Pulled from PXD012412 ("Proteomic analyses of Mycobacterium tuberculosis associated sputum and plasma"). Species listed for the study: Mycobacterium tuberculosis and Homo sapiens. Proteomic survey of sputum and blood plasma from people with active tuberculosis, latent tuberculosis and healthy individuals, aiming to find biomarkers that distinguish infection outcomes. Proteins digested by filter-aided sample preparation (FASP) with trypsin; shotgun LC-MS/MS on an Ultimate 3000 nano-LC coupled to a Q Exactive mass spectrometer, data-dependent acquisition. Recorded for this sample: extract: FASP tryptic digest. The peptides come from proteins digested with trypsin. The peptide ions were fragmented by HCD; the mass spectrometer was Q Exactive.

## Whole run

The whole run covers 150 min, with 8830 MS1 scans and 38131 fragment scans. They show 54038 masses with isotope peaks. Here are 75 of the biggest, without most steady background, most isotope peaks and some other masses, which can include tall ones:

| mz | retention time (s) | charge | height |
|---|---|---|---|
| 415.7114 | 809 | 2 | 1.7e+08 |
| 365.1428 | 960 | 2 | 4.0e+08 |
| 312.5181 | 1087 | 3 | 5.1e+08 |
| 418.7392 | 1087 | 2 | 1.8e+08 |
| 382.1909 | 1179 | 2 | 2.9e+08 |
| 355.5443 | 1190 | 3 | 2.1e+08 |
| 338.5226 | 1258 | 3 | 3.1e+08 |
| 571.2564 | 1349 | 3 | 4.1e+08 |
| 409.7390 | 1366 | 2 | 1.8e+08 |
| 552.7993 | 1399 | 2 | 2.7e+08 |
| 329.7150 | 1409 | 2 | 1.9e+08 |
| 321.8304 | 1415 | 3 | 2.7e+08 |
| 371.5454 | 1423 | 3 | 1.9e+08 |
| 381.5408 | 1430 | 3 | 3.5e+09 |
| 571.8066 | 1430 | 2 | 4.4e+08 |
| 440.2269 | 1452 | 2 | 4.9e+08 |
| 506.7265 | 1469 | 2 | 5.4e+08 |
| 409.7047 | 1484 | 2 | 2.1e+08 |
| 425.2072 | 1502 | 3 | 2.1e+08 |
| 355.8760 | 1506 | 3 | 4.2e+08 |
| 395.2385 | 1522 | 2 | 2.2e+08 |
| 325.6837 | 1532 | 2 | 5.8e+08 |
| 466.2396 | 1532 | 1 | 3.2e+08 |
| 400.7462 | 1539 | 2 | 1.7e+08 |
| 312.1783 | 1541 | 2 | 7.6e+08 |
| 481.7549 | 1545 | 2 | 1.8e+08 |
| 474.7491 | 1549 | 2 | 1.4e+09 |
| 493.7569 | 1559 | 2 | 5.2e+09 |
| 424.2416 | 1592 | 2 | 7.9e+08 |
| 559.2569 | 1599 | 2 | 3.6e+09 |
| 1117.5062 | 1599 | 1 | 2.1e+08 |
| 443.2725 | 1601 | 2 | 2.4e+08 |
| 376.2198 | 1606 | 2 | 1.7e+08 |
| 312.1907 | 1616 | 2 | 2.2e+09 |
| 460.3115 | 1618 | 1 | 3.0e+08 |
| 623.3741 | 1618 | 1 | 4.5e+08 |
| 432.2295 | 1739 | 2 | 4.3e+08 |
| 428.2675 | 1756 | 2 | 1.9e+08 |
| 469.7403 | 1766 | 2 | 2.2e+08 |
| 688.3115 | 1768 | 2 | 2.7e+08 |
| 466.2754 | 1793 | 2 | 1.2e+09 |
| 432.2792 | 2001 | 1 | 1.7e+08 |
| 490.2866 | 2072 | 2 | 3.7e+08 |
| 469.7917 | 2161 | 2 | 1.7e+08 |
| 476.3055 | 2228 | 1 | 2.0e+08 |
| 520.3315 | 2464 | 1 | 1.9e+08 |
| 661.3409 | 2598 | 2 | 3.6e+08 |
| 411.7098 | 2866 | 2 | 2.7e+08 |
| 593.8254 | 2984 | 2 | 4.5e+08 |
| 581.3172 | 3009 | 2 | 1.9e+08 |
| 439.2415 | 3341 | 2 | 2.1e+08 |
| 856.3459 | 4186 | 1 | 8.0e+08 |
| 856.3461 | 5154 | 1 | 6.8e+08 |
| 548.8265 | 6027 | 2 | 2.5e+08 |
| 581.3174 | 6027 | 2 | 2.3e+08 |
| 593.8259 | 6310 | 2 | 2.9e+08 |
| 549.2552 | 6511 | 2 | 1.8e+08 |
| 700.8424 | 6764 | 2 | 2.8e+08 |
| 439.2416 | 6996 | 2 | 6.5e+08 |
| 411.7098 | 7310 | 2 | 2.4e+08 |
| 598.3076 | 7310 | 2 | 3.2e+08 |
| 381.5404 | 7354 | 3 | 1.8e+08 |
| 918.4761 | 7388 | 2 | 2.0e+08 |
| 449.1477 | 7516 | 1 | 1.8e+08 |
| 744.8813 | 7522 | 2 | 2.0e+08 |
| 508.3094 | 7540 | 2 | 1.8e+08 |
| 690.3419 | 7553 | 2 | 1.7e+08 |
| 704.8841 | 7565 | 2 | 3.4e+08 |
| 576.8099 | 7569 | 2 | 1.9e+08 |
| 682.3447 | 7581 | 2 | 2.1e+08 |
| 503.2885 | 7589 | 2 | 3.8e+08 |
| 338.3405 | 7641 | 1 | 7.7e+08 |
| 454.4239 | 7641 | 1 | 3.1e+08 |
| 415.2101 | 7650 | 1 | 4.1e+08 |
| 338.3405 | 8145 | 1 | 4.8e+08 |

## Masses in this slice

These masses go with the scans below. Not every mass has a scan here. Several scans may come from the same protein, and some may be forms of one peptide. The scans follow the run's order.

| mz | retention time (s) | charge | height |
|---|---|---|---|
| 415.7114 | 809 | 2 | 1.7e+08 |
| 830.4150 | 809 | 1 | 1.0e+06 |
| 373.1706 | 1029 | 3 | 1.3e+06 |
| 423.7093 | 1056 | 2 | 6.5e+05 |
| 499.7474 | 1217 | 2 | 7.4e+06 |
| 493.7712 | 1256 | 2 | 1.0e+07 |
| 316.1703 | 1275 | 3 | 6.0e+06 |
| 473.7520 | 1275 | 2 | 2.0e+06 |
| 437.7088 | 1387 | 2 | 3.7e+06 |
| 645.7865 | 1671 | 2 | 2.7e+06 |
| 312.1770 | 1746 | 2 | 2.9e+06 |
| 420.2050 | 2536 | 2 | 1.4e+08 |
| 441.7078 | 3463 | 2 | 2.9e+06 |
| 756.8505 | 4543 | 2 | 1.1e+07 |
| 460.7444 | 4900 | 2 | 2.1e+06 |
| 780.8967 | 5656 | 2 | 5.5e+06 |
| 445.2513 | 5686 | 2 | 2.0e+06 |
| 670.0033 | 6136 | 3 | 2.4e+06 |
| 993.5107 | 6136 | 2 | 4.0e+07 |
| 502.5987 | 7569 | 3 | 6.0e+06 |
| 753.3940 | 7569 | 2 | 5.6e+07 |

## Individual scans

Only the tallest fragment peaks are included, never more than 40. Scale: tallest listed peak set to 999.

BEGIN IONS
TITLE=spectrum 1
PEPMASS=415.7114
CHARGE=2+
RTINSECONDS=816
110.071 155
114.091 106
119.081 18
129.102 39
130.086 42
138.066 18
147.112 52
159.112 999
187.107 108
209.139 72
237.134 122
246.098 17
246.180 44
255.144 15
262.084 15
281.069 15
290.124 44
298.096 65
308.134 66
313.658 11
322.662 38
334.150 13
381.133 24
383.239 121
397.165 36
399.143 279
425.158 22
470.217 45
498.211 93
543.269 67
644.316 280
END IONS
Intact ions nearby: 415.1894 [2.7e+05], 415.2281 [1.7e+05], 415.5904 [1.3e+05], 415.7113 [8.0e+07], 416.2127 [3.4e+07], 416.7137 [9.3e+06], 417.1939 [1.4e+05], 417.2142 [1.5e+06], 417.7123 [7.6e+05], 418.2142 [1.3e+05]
Leading candidate: SVTC[Carbamidomethyl]HVK (prob. 0.99)
Source protein: Immunoglobulin alpha-2 heavy chain (P0DOX2) (or a close relative)
Fragment annotation: 159.112 is a2, 644.316 is y5, 399.143 is int(TC[Carbamidomethyl]H), 110.071 is H immonium, 237.134 is int(HV), 383.239 is y3, 187.107 is b2, 498.211 is int(VTC[Carbamidomethyl]H), 209.139 is int(HV-28), 543.269 is y4, 298.096 is int(C[Carbamidomethyl]H), 147.112 is y1, 246.180 is y2, 130.086 is y1-17, 129.102 is y1-18, 322.662 is y5^2, 397.165 is int(C[Carbamidomethyl]HV), 381.133 is int(TC[Carbamidomethyl]H-18), 262.084 is int(TC[Carbamidomethyl]), 313.658 is y5-18^2

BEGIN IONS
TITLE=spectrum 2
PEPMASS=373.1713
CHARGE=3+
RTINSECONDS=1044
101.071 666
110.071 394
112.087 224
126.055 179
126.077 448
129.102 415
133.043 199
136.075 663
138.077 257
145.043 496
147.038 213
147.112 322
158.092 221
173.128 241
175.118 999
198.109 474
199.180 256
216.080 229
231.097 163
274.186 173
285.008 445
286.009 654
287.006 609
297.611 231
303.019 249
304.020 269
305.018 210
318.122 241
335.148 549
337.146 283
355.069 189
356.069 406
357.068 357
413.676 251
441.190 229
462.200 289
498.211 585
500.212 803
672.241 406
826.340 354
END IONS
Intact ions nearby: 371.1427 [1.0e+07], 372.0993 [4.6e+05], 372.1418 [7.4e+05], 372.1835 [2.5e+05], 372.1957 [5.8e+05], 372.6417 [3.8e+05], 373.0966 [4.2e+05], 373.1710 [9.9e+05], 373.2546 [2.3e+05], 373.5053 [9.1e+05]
Leading candidate: PPPPC[Carbamidomethyl]C[Carbamidomethyl]HPR (prob. 0.35)
Source protein: Immunoglobulin alpha-2 heavy chain (P0DOX2) (or a close relative), if the peptide is right
Fragment annotation: 175.118 is y1, 110.071 is H immonium, 826.340 is y6, 462.200 is y7^2, 413.676 is y6^2, 112.087 is R-17 immonium, 158.092 is y1-17, 133.043 is C(cam) immonium

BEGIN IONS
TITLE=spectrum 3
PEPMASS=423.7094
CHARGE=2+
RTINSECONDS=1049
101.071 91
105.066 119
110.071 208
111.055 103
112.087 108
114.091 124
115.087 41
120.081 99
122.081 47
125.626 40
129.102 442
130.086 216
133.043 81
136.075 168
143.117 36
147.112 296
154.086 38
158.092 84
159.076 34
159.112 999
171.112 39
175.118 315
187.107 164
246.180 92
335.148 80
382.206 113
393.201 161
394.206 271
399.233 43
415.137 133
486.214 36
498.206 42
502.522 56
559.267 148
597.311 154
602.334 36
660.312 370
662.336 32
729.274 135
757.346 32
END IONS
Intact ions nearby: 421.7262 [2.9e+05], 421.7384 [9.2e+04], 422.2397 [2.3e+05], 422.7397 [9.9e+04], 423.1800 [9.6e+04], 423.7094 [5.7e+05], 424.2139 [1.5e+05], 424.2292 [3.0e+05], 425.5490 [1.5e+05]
Against scan 1, this peptide measures about 16.00 Da heavier. Shared peaks include that scan's b2, y1 and y2. Moved by the same mass: scan 1's y3 to 399.233, y4 to 559.267, y5 to 660.312.
Leading candidate: SVTC[Carbamidomethyl]H[Oxidation]VK (prob. 0.90)
Source protein: Immunoglobulin alpha-2 heavy chain (P0DOX2) (or a close relative)
Fragment annotation: 159.112 is a2, 129.102 is y1-18, 660.312 is y5, 147.112 is y1, 130.086 is y1-17, 110.071 is H immonium, 187.107 is b2, 559.267 is y4, 415.137 is int(TC[Carbamidomethyl]H[Oxidation]), 382.206 is y3-17, 246.180 is y2, 133.043 is C(cam) immonium, 399.233 is y3

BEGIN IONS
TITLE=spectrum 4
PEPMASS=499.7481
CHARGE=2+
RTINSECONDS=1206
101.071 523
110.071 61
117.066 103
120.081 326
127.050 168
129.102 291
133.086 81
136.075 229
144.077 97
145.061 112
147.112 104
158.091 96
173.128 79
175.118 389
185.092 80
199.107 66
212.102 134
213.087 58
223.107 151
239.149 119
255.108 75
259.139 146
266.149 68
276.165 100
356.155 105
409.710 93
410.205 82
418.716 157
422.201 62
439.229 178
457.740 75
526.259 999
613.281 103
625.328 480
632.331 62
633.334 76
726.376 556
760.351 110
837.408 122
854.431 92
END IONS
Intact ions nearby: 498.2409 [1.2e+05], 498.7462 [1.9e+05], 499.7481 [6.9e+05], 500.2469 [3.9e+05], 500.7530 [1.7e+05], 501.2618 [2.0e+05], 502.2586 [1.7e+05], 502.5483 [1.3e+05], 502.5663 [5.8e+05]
Leading candidate: GSQTVSYTR (prob. 0.99)
Source protein: IgGFc-binding protein (FCGBP, Q9Y6R7)
Fragment annotation: 526.259 is y4, 726.376 is y6, 101.071 is Q immonium, 625.328 is y5, 175.118 is y1, 136.075 is Y immonium, 439.229 is y3, 127.050 is b2-18, 418.716 is y7-18^2, 259.139 is y2-17, 837.408 is y7-17, 145.061 is b2, 356.155 is b4-18, 117.066 is a2, 276.165 is y2, 158.091 is y1-17, 854.431 is y7, 255.108 is b3-18, 422.201 is y3-17

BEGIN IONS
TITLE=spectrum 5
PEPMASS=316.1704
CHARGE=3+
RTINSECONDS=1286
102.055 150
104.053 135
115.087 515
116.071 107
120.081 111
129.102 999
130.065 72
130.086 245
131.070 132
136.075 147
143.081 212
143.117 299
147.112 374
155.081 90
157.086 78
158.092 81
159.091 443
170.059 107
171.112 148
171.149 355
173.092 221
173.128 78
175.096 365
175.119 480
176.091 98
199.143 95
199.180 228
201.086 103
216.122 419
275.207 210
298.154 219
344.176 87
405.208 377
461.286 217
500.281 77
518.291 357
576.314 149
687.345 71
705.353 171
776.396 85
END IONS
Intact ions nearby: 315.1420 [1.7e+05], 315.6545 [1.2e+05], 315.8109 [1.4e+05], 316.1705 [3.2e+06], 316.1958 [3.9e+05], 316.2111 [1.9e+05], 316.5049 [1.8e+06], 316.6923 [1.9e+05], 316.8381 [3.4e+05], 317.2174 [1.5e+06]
Leading candidate: VAAEDWKK (prob. 0.99)
Source protein: Immunoglobulin alpha-2 heavy chain (P0DOX2) (or a close relative)
Fragment annotation: 129.102 is y1-18, 159.091 is W immonium, 147.112 is y1, 143.117 is a2, 130.086 is y1-17, 461.286 is y3, 275.207 is y2, 705.353 is y5, 102.055 is E immonium, 576.314 is y4, 171.112 is b2, 344.176 is y5-18^2, 776.396 is y6, 687.345 is y5-18

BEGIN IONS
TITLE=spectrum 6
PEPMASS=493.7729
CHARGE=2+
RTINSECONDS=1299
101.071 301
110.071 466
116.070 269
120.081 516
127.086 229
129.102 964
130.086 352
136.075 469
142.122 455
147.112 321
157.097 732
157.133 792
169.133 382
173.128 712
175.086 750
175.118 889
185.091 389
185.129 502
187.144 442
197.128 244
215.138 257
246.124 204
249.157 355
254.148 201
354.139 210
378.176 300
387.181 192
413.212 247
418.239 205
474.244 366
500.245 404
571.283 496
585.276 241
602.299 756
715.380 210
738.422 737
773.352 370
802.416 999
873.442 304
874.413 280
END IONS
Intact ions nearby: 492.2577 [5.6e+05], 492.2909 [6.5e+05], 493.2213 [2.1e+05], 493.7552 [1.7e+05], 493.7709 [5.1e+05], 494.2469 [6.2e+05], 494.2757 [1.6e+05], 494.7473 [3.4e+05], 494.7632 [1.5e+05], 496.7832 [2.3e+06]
Leading candidate: LASIQNQGR (prob. 0.99)
Source protein: Azurocidin (AZU1, P20160)
Fragment annotation: 802.416 is y7, 175.118 is y1, 157.133 is a2, 602.299 is y5, 185.129 is b2, 474.244 is y4, 873.442 is y8, 101.071 is Q immonium, 585.276 is y5-17, 715.380 is y6, 254.148 is b3-18

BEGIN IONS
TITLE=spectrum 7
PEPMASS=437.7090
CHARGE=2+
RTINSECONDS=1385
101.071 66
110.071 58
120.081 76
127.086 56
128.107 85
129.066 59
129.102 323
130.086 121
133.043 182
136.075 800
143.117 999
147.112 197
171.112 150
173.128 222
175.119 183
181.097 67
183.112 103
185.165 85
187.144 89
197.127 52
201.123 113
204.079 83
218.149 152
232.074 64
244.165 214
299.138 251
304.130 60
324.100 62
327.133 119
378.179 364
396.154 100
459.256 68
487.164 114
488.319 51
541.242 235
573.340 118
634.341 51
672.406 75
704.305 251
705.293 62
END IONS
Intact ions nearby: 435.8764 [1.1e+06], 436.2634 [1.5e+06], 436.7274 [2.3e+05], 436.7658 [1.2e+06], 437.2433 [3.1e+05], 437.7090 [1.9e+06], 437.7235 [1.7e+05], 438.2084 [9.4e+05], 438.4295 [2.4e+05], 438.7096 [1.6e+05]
Leading candidate: AVYYC[Carbamidomethyl]AK (prob. 0.99)
Source protein: Immunoglobulin heavy variable 3-23 (IGHV3-23, P01764) (or a close relative)
Fragment annotation: 143.117 is a2, 136.075 is Y immonium, 378.179 is y3, 129.102 is y1-18, 299.138 is int(YY-28), 704.305 is y5, 541.242 is y4, 147.112 is y1, 133.043 is C(cam) immonium, 218.149 is y2, 171.112 is b2, 130.086 is y1-17, 327.133 is int(YY), 487.164 is int(YYC[Carbamidomethyl]), 201.123 is y2-17, 204.079 is int(C[Carbamidomethyl]A-28), 232.074 is int(C[Carbamidomethyl]A), 324.100 is int(YC[Carbamidomethyl])

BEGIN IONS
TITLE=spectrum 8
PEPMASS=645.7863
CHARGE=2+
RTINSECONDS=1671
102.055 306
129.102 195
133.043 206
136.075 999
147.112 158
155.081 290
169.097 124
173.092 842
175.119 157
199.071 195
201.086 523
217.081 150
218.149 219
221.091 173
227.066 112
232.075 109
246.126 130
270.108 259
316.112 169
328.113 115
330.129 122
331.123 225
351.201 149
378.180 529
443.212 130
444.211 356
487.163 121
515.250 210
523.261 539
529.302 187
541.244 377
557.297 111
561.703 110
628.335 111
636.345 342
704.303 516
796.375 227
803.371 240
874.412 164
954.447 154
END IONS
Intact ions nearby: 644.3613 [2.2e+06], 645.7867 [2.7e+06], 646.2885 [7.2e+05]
Relative to scan 7, this peptide measures about 416.15 Da heavier. Shared peaks include that scan's y1, y2, y3, y4 and y5.
Leading candidate: AEDTAVYYC[Carbamidomethyl]AK (prob. 0.99)
Source protein: Immunoglobulin heavy variable 3-23 (IGHV3-23, P01764) (or a close relative)
Fragment annotation: 136.075 is Y immonium, 173.092 is a2, 378.180 is y3, 201.086 is b2, 704.303 is y5, 541.244 is y4, 102.055 is E immonium, 803.371 is y6, 218.149 is y2, 133.043 is C(cam) immonium, 129.102 is y1-18, 199.071 is int(DT-18), 316.112 is b3, 874.412 is y7, 147.112 is y1, 217.081 is int(DT), 487.163 is int(YYC[Carbamidomethyl]), 232.075 is int(C[Carbamidomethyl]A)

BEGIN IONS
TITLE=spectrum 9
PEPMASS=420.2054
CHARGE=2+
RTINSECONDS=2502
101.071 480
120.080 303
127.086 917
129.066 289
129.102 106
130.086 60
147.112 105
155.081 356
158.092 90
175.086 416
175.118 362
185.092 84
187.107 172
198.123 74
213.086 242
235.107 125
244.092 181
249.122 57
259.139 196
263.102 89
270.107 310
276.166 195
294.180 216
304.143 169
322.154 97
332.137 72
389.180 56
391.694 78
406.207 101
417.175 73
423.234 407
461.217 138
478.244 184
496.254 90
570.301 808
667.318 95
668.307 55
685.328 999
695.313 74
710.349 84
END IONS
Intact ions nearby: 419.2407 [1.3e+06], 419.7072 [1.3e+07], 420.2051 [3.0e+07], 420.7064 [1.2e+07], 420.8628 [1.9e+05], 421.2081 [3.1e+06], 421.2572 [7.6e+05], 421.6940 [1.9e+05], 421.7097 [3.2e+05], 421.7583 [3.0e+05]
Leading candidate: GPDFFTR (prob. 0.99)
Source protein: Azurocidin (AZU1, P20160)
Fragment annotation: 685.328 is y5, 127.086 is a2, 570.301 is y4, 423.234 is y3, 175.118 is y1, 155.081 is b2, 270.107 is b3, 120.080 is F immonium, 213.086 is int(PD), 259.139 is y2-17, 276.166 is y2, 235.107 is int(DF-28), 406.207 is y3-17, 667.318 is y5-18, 158.092 is y1-17, 263.102 is int(DF), 185.092 is int(PD-28), 391.694 is y6^2, 417.175 is b4, 249.122 is int(FT), 389.180 is a4, 668.307 is y5-17

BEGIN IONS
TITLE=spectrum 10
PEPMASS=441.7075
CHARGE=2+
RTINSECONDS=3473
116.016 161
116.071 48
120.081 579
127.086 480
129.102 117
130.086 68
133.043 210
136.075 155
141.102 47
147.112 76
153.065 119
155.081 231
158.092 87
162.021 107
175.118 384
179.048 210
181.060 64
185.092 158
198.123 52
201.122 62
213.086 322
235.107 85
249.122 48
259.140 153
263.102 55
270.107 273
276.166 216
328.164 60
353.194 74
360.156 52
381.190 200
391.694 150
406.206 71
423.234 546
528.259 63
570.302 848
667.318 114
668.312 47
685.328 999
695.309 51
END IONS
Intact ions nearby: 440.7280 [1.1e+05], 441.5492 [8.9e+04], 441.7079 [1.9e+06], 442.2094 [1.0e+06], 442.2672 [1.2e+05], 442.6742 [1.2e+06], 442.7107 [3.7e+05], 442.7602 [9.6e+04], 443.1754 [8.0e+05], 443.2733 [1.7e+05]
Compared with scan 9, the neutral mass is about 43.00 Da heavier. Shared peaks include that scan's y1, y2, y3, y4, y5 and y6^2.
Leading candidate: [Carbamyl]-GPDFFTR (prob. 0.90)
Source protein: Azurocidin (AZU1, P20160)
Fragment annotation: 685.328 is y5, 570.302 is y4, 120.081 is F immonium, 423.234 is y3, 175.118 is y1, 213.086 is int(PD), 276.166 is y2, 185.092 is int(PD-28), 259.140 is y2-17, 391.694 is y6^2, 667.318 is y5-18, 158.092 is y1-17, 235.107 is int(DF-28), 406.206 is y3-17, 263.102 is int(DF), 360.156 is int(PDF), 249.122 is int(FT)

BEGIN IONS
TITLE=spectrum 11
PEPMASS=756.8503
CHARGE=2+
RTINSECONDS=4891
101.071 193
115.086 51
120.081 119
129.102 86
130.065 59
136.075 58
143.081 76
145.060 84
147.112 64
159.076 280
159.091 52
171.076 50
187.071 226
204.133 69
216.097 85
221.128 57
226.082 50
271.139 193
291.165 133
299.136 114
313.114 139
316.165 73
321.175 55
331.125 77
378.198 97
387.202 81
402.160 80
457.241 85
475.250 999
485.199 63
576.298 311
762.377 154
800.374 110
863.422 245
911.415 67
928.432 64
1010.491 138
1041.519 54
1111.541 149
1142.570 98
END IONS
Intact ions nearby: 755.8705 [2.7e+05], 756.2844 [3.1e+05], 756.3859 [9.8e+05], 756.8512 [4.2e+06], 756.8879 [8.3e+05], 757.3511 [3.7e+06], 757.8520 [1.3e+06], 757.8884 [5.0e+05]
Leading candidate: DASGATFTWTPSSGK (prob. 0.99)
Source protein: Immunoglobulin alpha-2 heavy chain (P0DOX2) (or a close relative)
Fragment annotation: 475.250 is y5, 576.298 is y6, 159.076 is a2, 863.422 is y8, 187.071 is b2, 762.377 is y7, 1111.541 is y10, 313.114 is b4-18, 1010.491 is y9, 291.165 is y3, 120.081 is F immonium, 378.198 is y4, 129.102 is y1-18, 216.097 is int(ASG), 457.241 is y5-18, 145.060 is int(SG), 402.160 is b5, 331.125 is b4, 204.133 is y2, 147.112 is y1, 485.199 is b6-18, 159.091 is W immonium

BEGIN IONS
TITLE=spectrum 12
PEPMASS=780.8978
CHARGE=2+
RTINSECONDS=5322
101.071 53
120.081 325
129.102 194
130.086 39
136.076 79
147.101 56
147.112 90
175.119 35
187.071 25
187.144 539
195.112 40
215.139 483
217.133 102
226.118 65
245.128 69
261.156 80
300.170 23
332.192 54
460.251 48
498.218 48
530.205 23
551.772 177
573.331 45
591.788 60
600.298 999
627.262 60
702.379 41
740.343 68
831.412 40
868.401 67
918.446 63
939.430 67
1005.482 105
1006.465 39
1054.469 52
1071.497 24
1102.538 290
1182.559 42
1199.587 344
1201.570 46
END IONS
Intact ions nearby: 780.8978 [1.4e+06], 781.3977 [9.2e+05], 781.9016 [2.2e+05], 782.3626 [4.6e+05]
Leading candidate: TLFPPSSEELQANK (prob. 0.99)
Source protein: Immunoglobulin lambda constant 2 (IGLC2, P0DOY2) (or a close relative)
Fragment annotation: 600.298 is y11^2, 187.144 is a2, 215.139 is b2, 1199.587 is y11, 120.081 is F immonium, 1102.538 is y10, 129.102 is y1-18, 551.772 is y10^2, 1005.482 is y9, 217.133 is int(FP-28), 147.112 is y1, 261.156 is y2, 245.128 is int(FP), 918.446 is y8, 591.788 is y11-17^2, 627.262 is int(PPSSEE), 332.192 is y3, 101.071 is Q immonium, 460.251 is y4, 498.218 is int(PPSSE), 573.331 is y5, 1182.559 is y11-17, 702.379 is y6, 831.412 is y7, 195.112 is int(PP), 130.086 is y1-17, 530.205 is int(PSSEE)

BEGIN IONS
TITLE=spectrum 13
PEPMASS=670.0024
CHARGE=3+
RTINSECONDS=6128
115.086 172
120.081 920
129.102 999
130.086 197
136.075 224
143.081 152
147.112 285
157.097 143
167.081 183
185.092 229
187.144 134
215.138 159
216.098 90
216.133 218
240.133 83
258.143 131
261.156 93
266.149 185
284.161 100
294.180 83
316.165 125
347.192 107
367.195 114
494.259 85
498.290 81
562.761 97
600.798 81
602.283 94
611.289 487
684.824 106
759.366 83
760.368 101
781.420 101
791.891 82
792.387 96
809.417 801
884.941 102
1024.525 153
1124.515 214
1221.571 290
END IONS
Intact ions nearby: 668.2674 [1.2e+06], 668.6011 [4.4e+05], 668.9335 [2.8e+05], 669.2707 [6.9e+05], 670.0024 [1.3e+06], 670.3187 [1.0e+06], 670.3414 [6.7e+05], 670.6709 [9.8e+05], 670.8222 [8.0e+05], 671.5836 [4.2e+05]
Leading candidate: AAPSVTLFPPSSEELQANK + a sodium ion in place of a proton (+21.982 Da) (site open) (prob. 0.40)
Source protein: Immunoglobulin lambda constant 2 (IGLC2, P0DOY2) (or a close relative), if the peptide is right
Fragment annotation: 129.102 is y1-18, 120.081 is F immonium, 611.289 is y11^2, 1221.571 is y11, 147.112 is y1, 185.092 is int(PS), 1124.515 is y10, 130.086 is y1-17, 266.149 is int(PSV-18), 167.081 is int(PS-18), 115.086 is a2, 215.138 is int(TL), 143.081 is b2, 157.097 is int(PS-28), 187.144 is int(TL-28), 684.824 is y12^2, 884.941 is y16^2, 284.161 is int(PSV), 562.761 is y10^2, 792.387 is y14^2 isotope, 602.283 is y11-18^2, 261.156 is y2, 240.133 is b3, 791.891 is y14^2, 498.290 is int(PSVTL)

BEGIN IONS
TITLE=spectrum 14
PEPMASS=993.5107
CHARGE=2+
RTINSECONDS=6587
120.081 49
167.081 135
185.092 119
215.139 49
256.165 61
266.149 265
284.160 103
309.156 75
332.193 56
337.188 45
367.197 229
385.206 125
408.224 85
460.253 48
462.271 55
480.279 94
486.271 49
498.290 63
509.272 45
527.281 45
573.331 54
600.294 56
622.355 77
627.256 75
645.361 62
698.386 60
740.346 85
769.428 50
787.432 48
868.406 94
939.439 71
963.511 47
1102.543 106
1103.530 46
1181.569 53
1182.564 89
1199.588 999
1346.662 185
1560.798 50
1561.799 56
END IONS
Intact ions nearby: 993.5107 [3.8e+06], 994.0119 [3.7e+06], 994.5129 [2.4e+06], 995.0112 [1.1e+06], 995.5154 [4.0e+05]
Relative to scan 12, this peptide measures about 425.23 Da heavier. Recurring here: that scan's y3, y4, y5, y10, y11 and y11^2.
Leading candidate: AAPSVTLFPPSSEELQANK (prob. 0.90)
Source protein: Immunoglobulin lambda constant 2 (IGLC2, P0DOY2) (or a close relative)
Fragment annotation: 1199.588 is y11, 266.149 is int(PSV-18), 1346.662 is y12, 167.081 is int(PS-18), 385.206 is int(PSVT), 185.092 is int(PS), 1102.543 is y10, 284.160 is int(PSV), 1182.564 is y11-17, 408.224 is b5-18, 622.355 is b7-18, 309.156 is b4-18, 498.290 is int(PSVTL), 645.361 is int(PSVTLF), 1561.799 is y14 isotope, 600.294 is y11^2, 332.193 is y3, 573.331 is y5, 1181.569 is y11-18, 1560.798 is y14, 769.428 is b8-18, 120.081 is F immonium, 215.139 is int(TL), 787.432 is b8, 460.253 is y4, 963.511 is b10-18, 509.272 is b6-18, 527.281 is b6

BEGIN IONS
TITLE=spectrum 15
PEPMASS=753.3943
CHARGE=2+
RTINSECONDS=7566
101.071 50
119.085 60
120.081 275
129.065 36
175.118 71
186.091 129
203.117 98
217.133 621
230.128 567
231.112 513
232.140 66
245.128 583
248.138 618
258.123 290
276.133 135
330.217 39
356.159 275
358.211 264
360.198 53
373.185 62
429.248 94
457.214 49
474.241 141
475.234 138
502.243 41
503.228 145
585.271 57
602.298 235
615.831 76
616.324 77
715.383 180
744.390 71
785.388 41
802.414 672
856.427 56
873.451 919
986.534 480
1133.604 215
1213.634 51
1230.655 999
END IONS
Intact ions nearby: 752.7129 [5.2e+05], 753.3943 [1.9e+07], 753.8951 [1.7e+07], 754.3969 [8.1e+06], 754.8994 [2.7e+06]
Relative to scan 6, this peptide measures about 519.24 Da heavier. The peaks in common include scan 6's y1, y4, y5, y6, y7 and y8.
Leading candidate: QFPFLASIQNQGR (prob. 0.99)
Source protein: Azurocidin (AZU1, P20160)
Fragment annotation: 1230.655 is y11, 873.451 is y8, 802.414 is y7, 217.133 is int(FP-28), 248.138 is a2, 245.128 is int(FP), 986.534 is y9, 258.123 is b2-18, 120.081 is F immonium, 356.159 is b3-17, 358.211 is int(PFL), 602.298 is y5, 1133.604 is y10, 715.383 is y6, 503.228 is b4-17, 474.241 is y4, 276.133 is b2, 429.248 is int(PFLA), 615.831 is y11^2, 175.118 is y1, 744.390 is p-18^2, 232.140 is y2, 373.185 is b3, 585.271 is y5-17, 856.427 is y8-17, 360.198 is y3, 1213.634 is y11-17, 101.071 is a1, 457.214 is y4-17, 502.243 is b4-18, 785.388 is y7-17

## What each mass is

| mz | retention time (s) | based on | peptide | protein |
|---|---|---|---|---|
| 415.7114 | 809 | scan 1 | SVTC[Carbamidomethyl]HVK | Immunoglobulin alpha-2 heavy chain (P0DOX2) (or a close relative) |
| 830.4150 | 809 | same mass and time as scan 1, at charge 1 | SVTC[Carbamidomethyl]HVK | Immunoglobulin alpha-2 heavy chain (P0DOX2) (or a close relative) |
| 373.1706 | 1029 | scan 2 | PPPPC[Carbamidomethyl]C[Carbamidomethyl]HPR (only a guess) | Immunoglobulin alpha-2 heavy chain (P0DOX2) (or a close relative), if the peptide is right |
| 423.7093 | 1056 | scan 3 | SVTC[Carbamidomethyl]H[Oxidation]VK | Immunoglobulin alpha-2 heavy chain (P0DOX2) (or a close relative) |
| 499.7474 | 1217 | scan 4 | GSQTVSYTR | FCGBP |
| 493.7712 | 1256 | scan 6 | LASIQNQGR | AZU1 |
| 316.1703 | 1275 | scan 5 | VAAEDWKK | Immunoglobulin alpha-2 heavy chain (P0DOX2) (or a close relative) |
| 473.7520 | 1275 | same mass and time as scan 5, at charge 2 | VAAEDWKK | Immunoglobulin alpha-2 heavy chain (P0DOX2) (or a close relative) |
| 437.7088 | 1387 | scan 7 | AVYYC[Carbamidomethyl]AK | IGHV3-23 (or a close relative) |
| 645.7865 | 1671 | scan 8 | AEDTAVYYC[Carbamidomethyl]AK | IGHV3-23 (or a close relative) |
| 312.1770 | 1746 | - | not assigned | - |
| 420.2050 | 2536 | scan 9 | GPDFFTR | AZU1 |
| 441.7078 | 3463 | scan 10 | [Carbamyl]-GPDFFTR | AZU1 |
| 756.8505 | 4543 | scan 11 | DASGATFTWTPSSGK | Immunoglobulin alpha-2 heavy chain (P0DOX2) (or a close relative) |
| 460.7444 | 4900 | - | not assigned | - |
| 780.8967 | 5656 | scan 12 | TLFPPSSEELQANK | IGLC2 (or a close relative) |
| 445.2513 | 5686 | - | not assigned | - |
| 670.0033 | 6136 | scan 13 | AAPSVTLFPPSSEELQANK plus a sodium ion in place of a proton (+21.982 Da), site not determined (only a guess) | IGLC2 (or a close relative), if the peptide is right |
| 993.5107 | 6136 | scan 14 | AAPSVTLFPPSSEELQANK | IGLC2 (or a close relative) |
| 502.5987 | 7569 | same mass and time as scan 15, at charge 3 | QFPFLASIQNQGR | AZU1 |
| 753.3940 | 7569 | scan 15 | QFPFLASIQNQGR | AZU1 |

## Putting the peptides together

- Scans 1, 3, 5 and 11: 3 peptides of Immunoglobulin alpha-2 heavy chain (P0DOX2). These scans cover residues 197-203, 256-270 and 402-409 of its 455 residues. Each could also come from a close relative. Scan 2 may belong here too.
- Scans 6, 9, 10 and 15: 3 peptides of Azurocidin (AZU1, P20160). These scans cover residues 37-49 and 225-231 of its 251 residues.
- Scans 7 and 8: 2 peptides of Immunoglobulin heavy variable 3-23 (IGHV3-23, P01764). These scans cover residues 107-117 of its 117 residues. Each could also come from a close relative.
- Scans 12 and 14: 2 peptides of Immunoglobulin lambda constant 2 (IGLC2, P0DOY2). These scans cover residues 5-23 of its 106 residues. Each could also come from a close relative. Scan 13 may belong here too.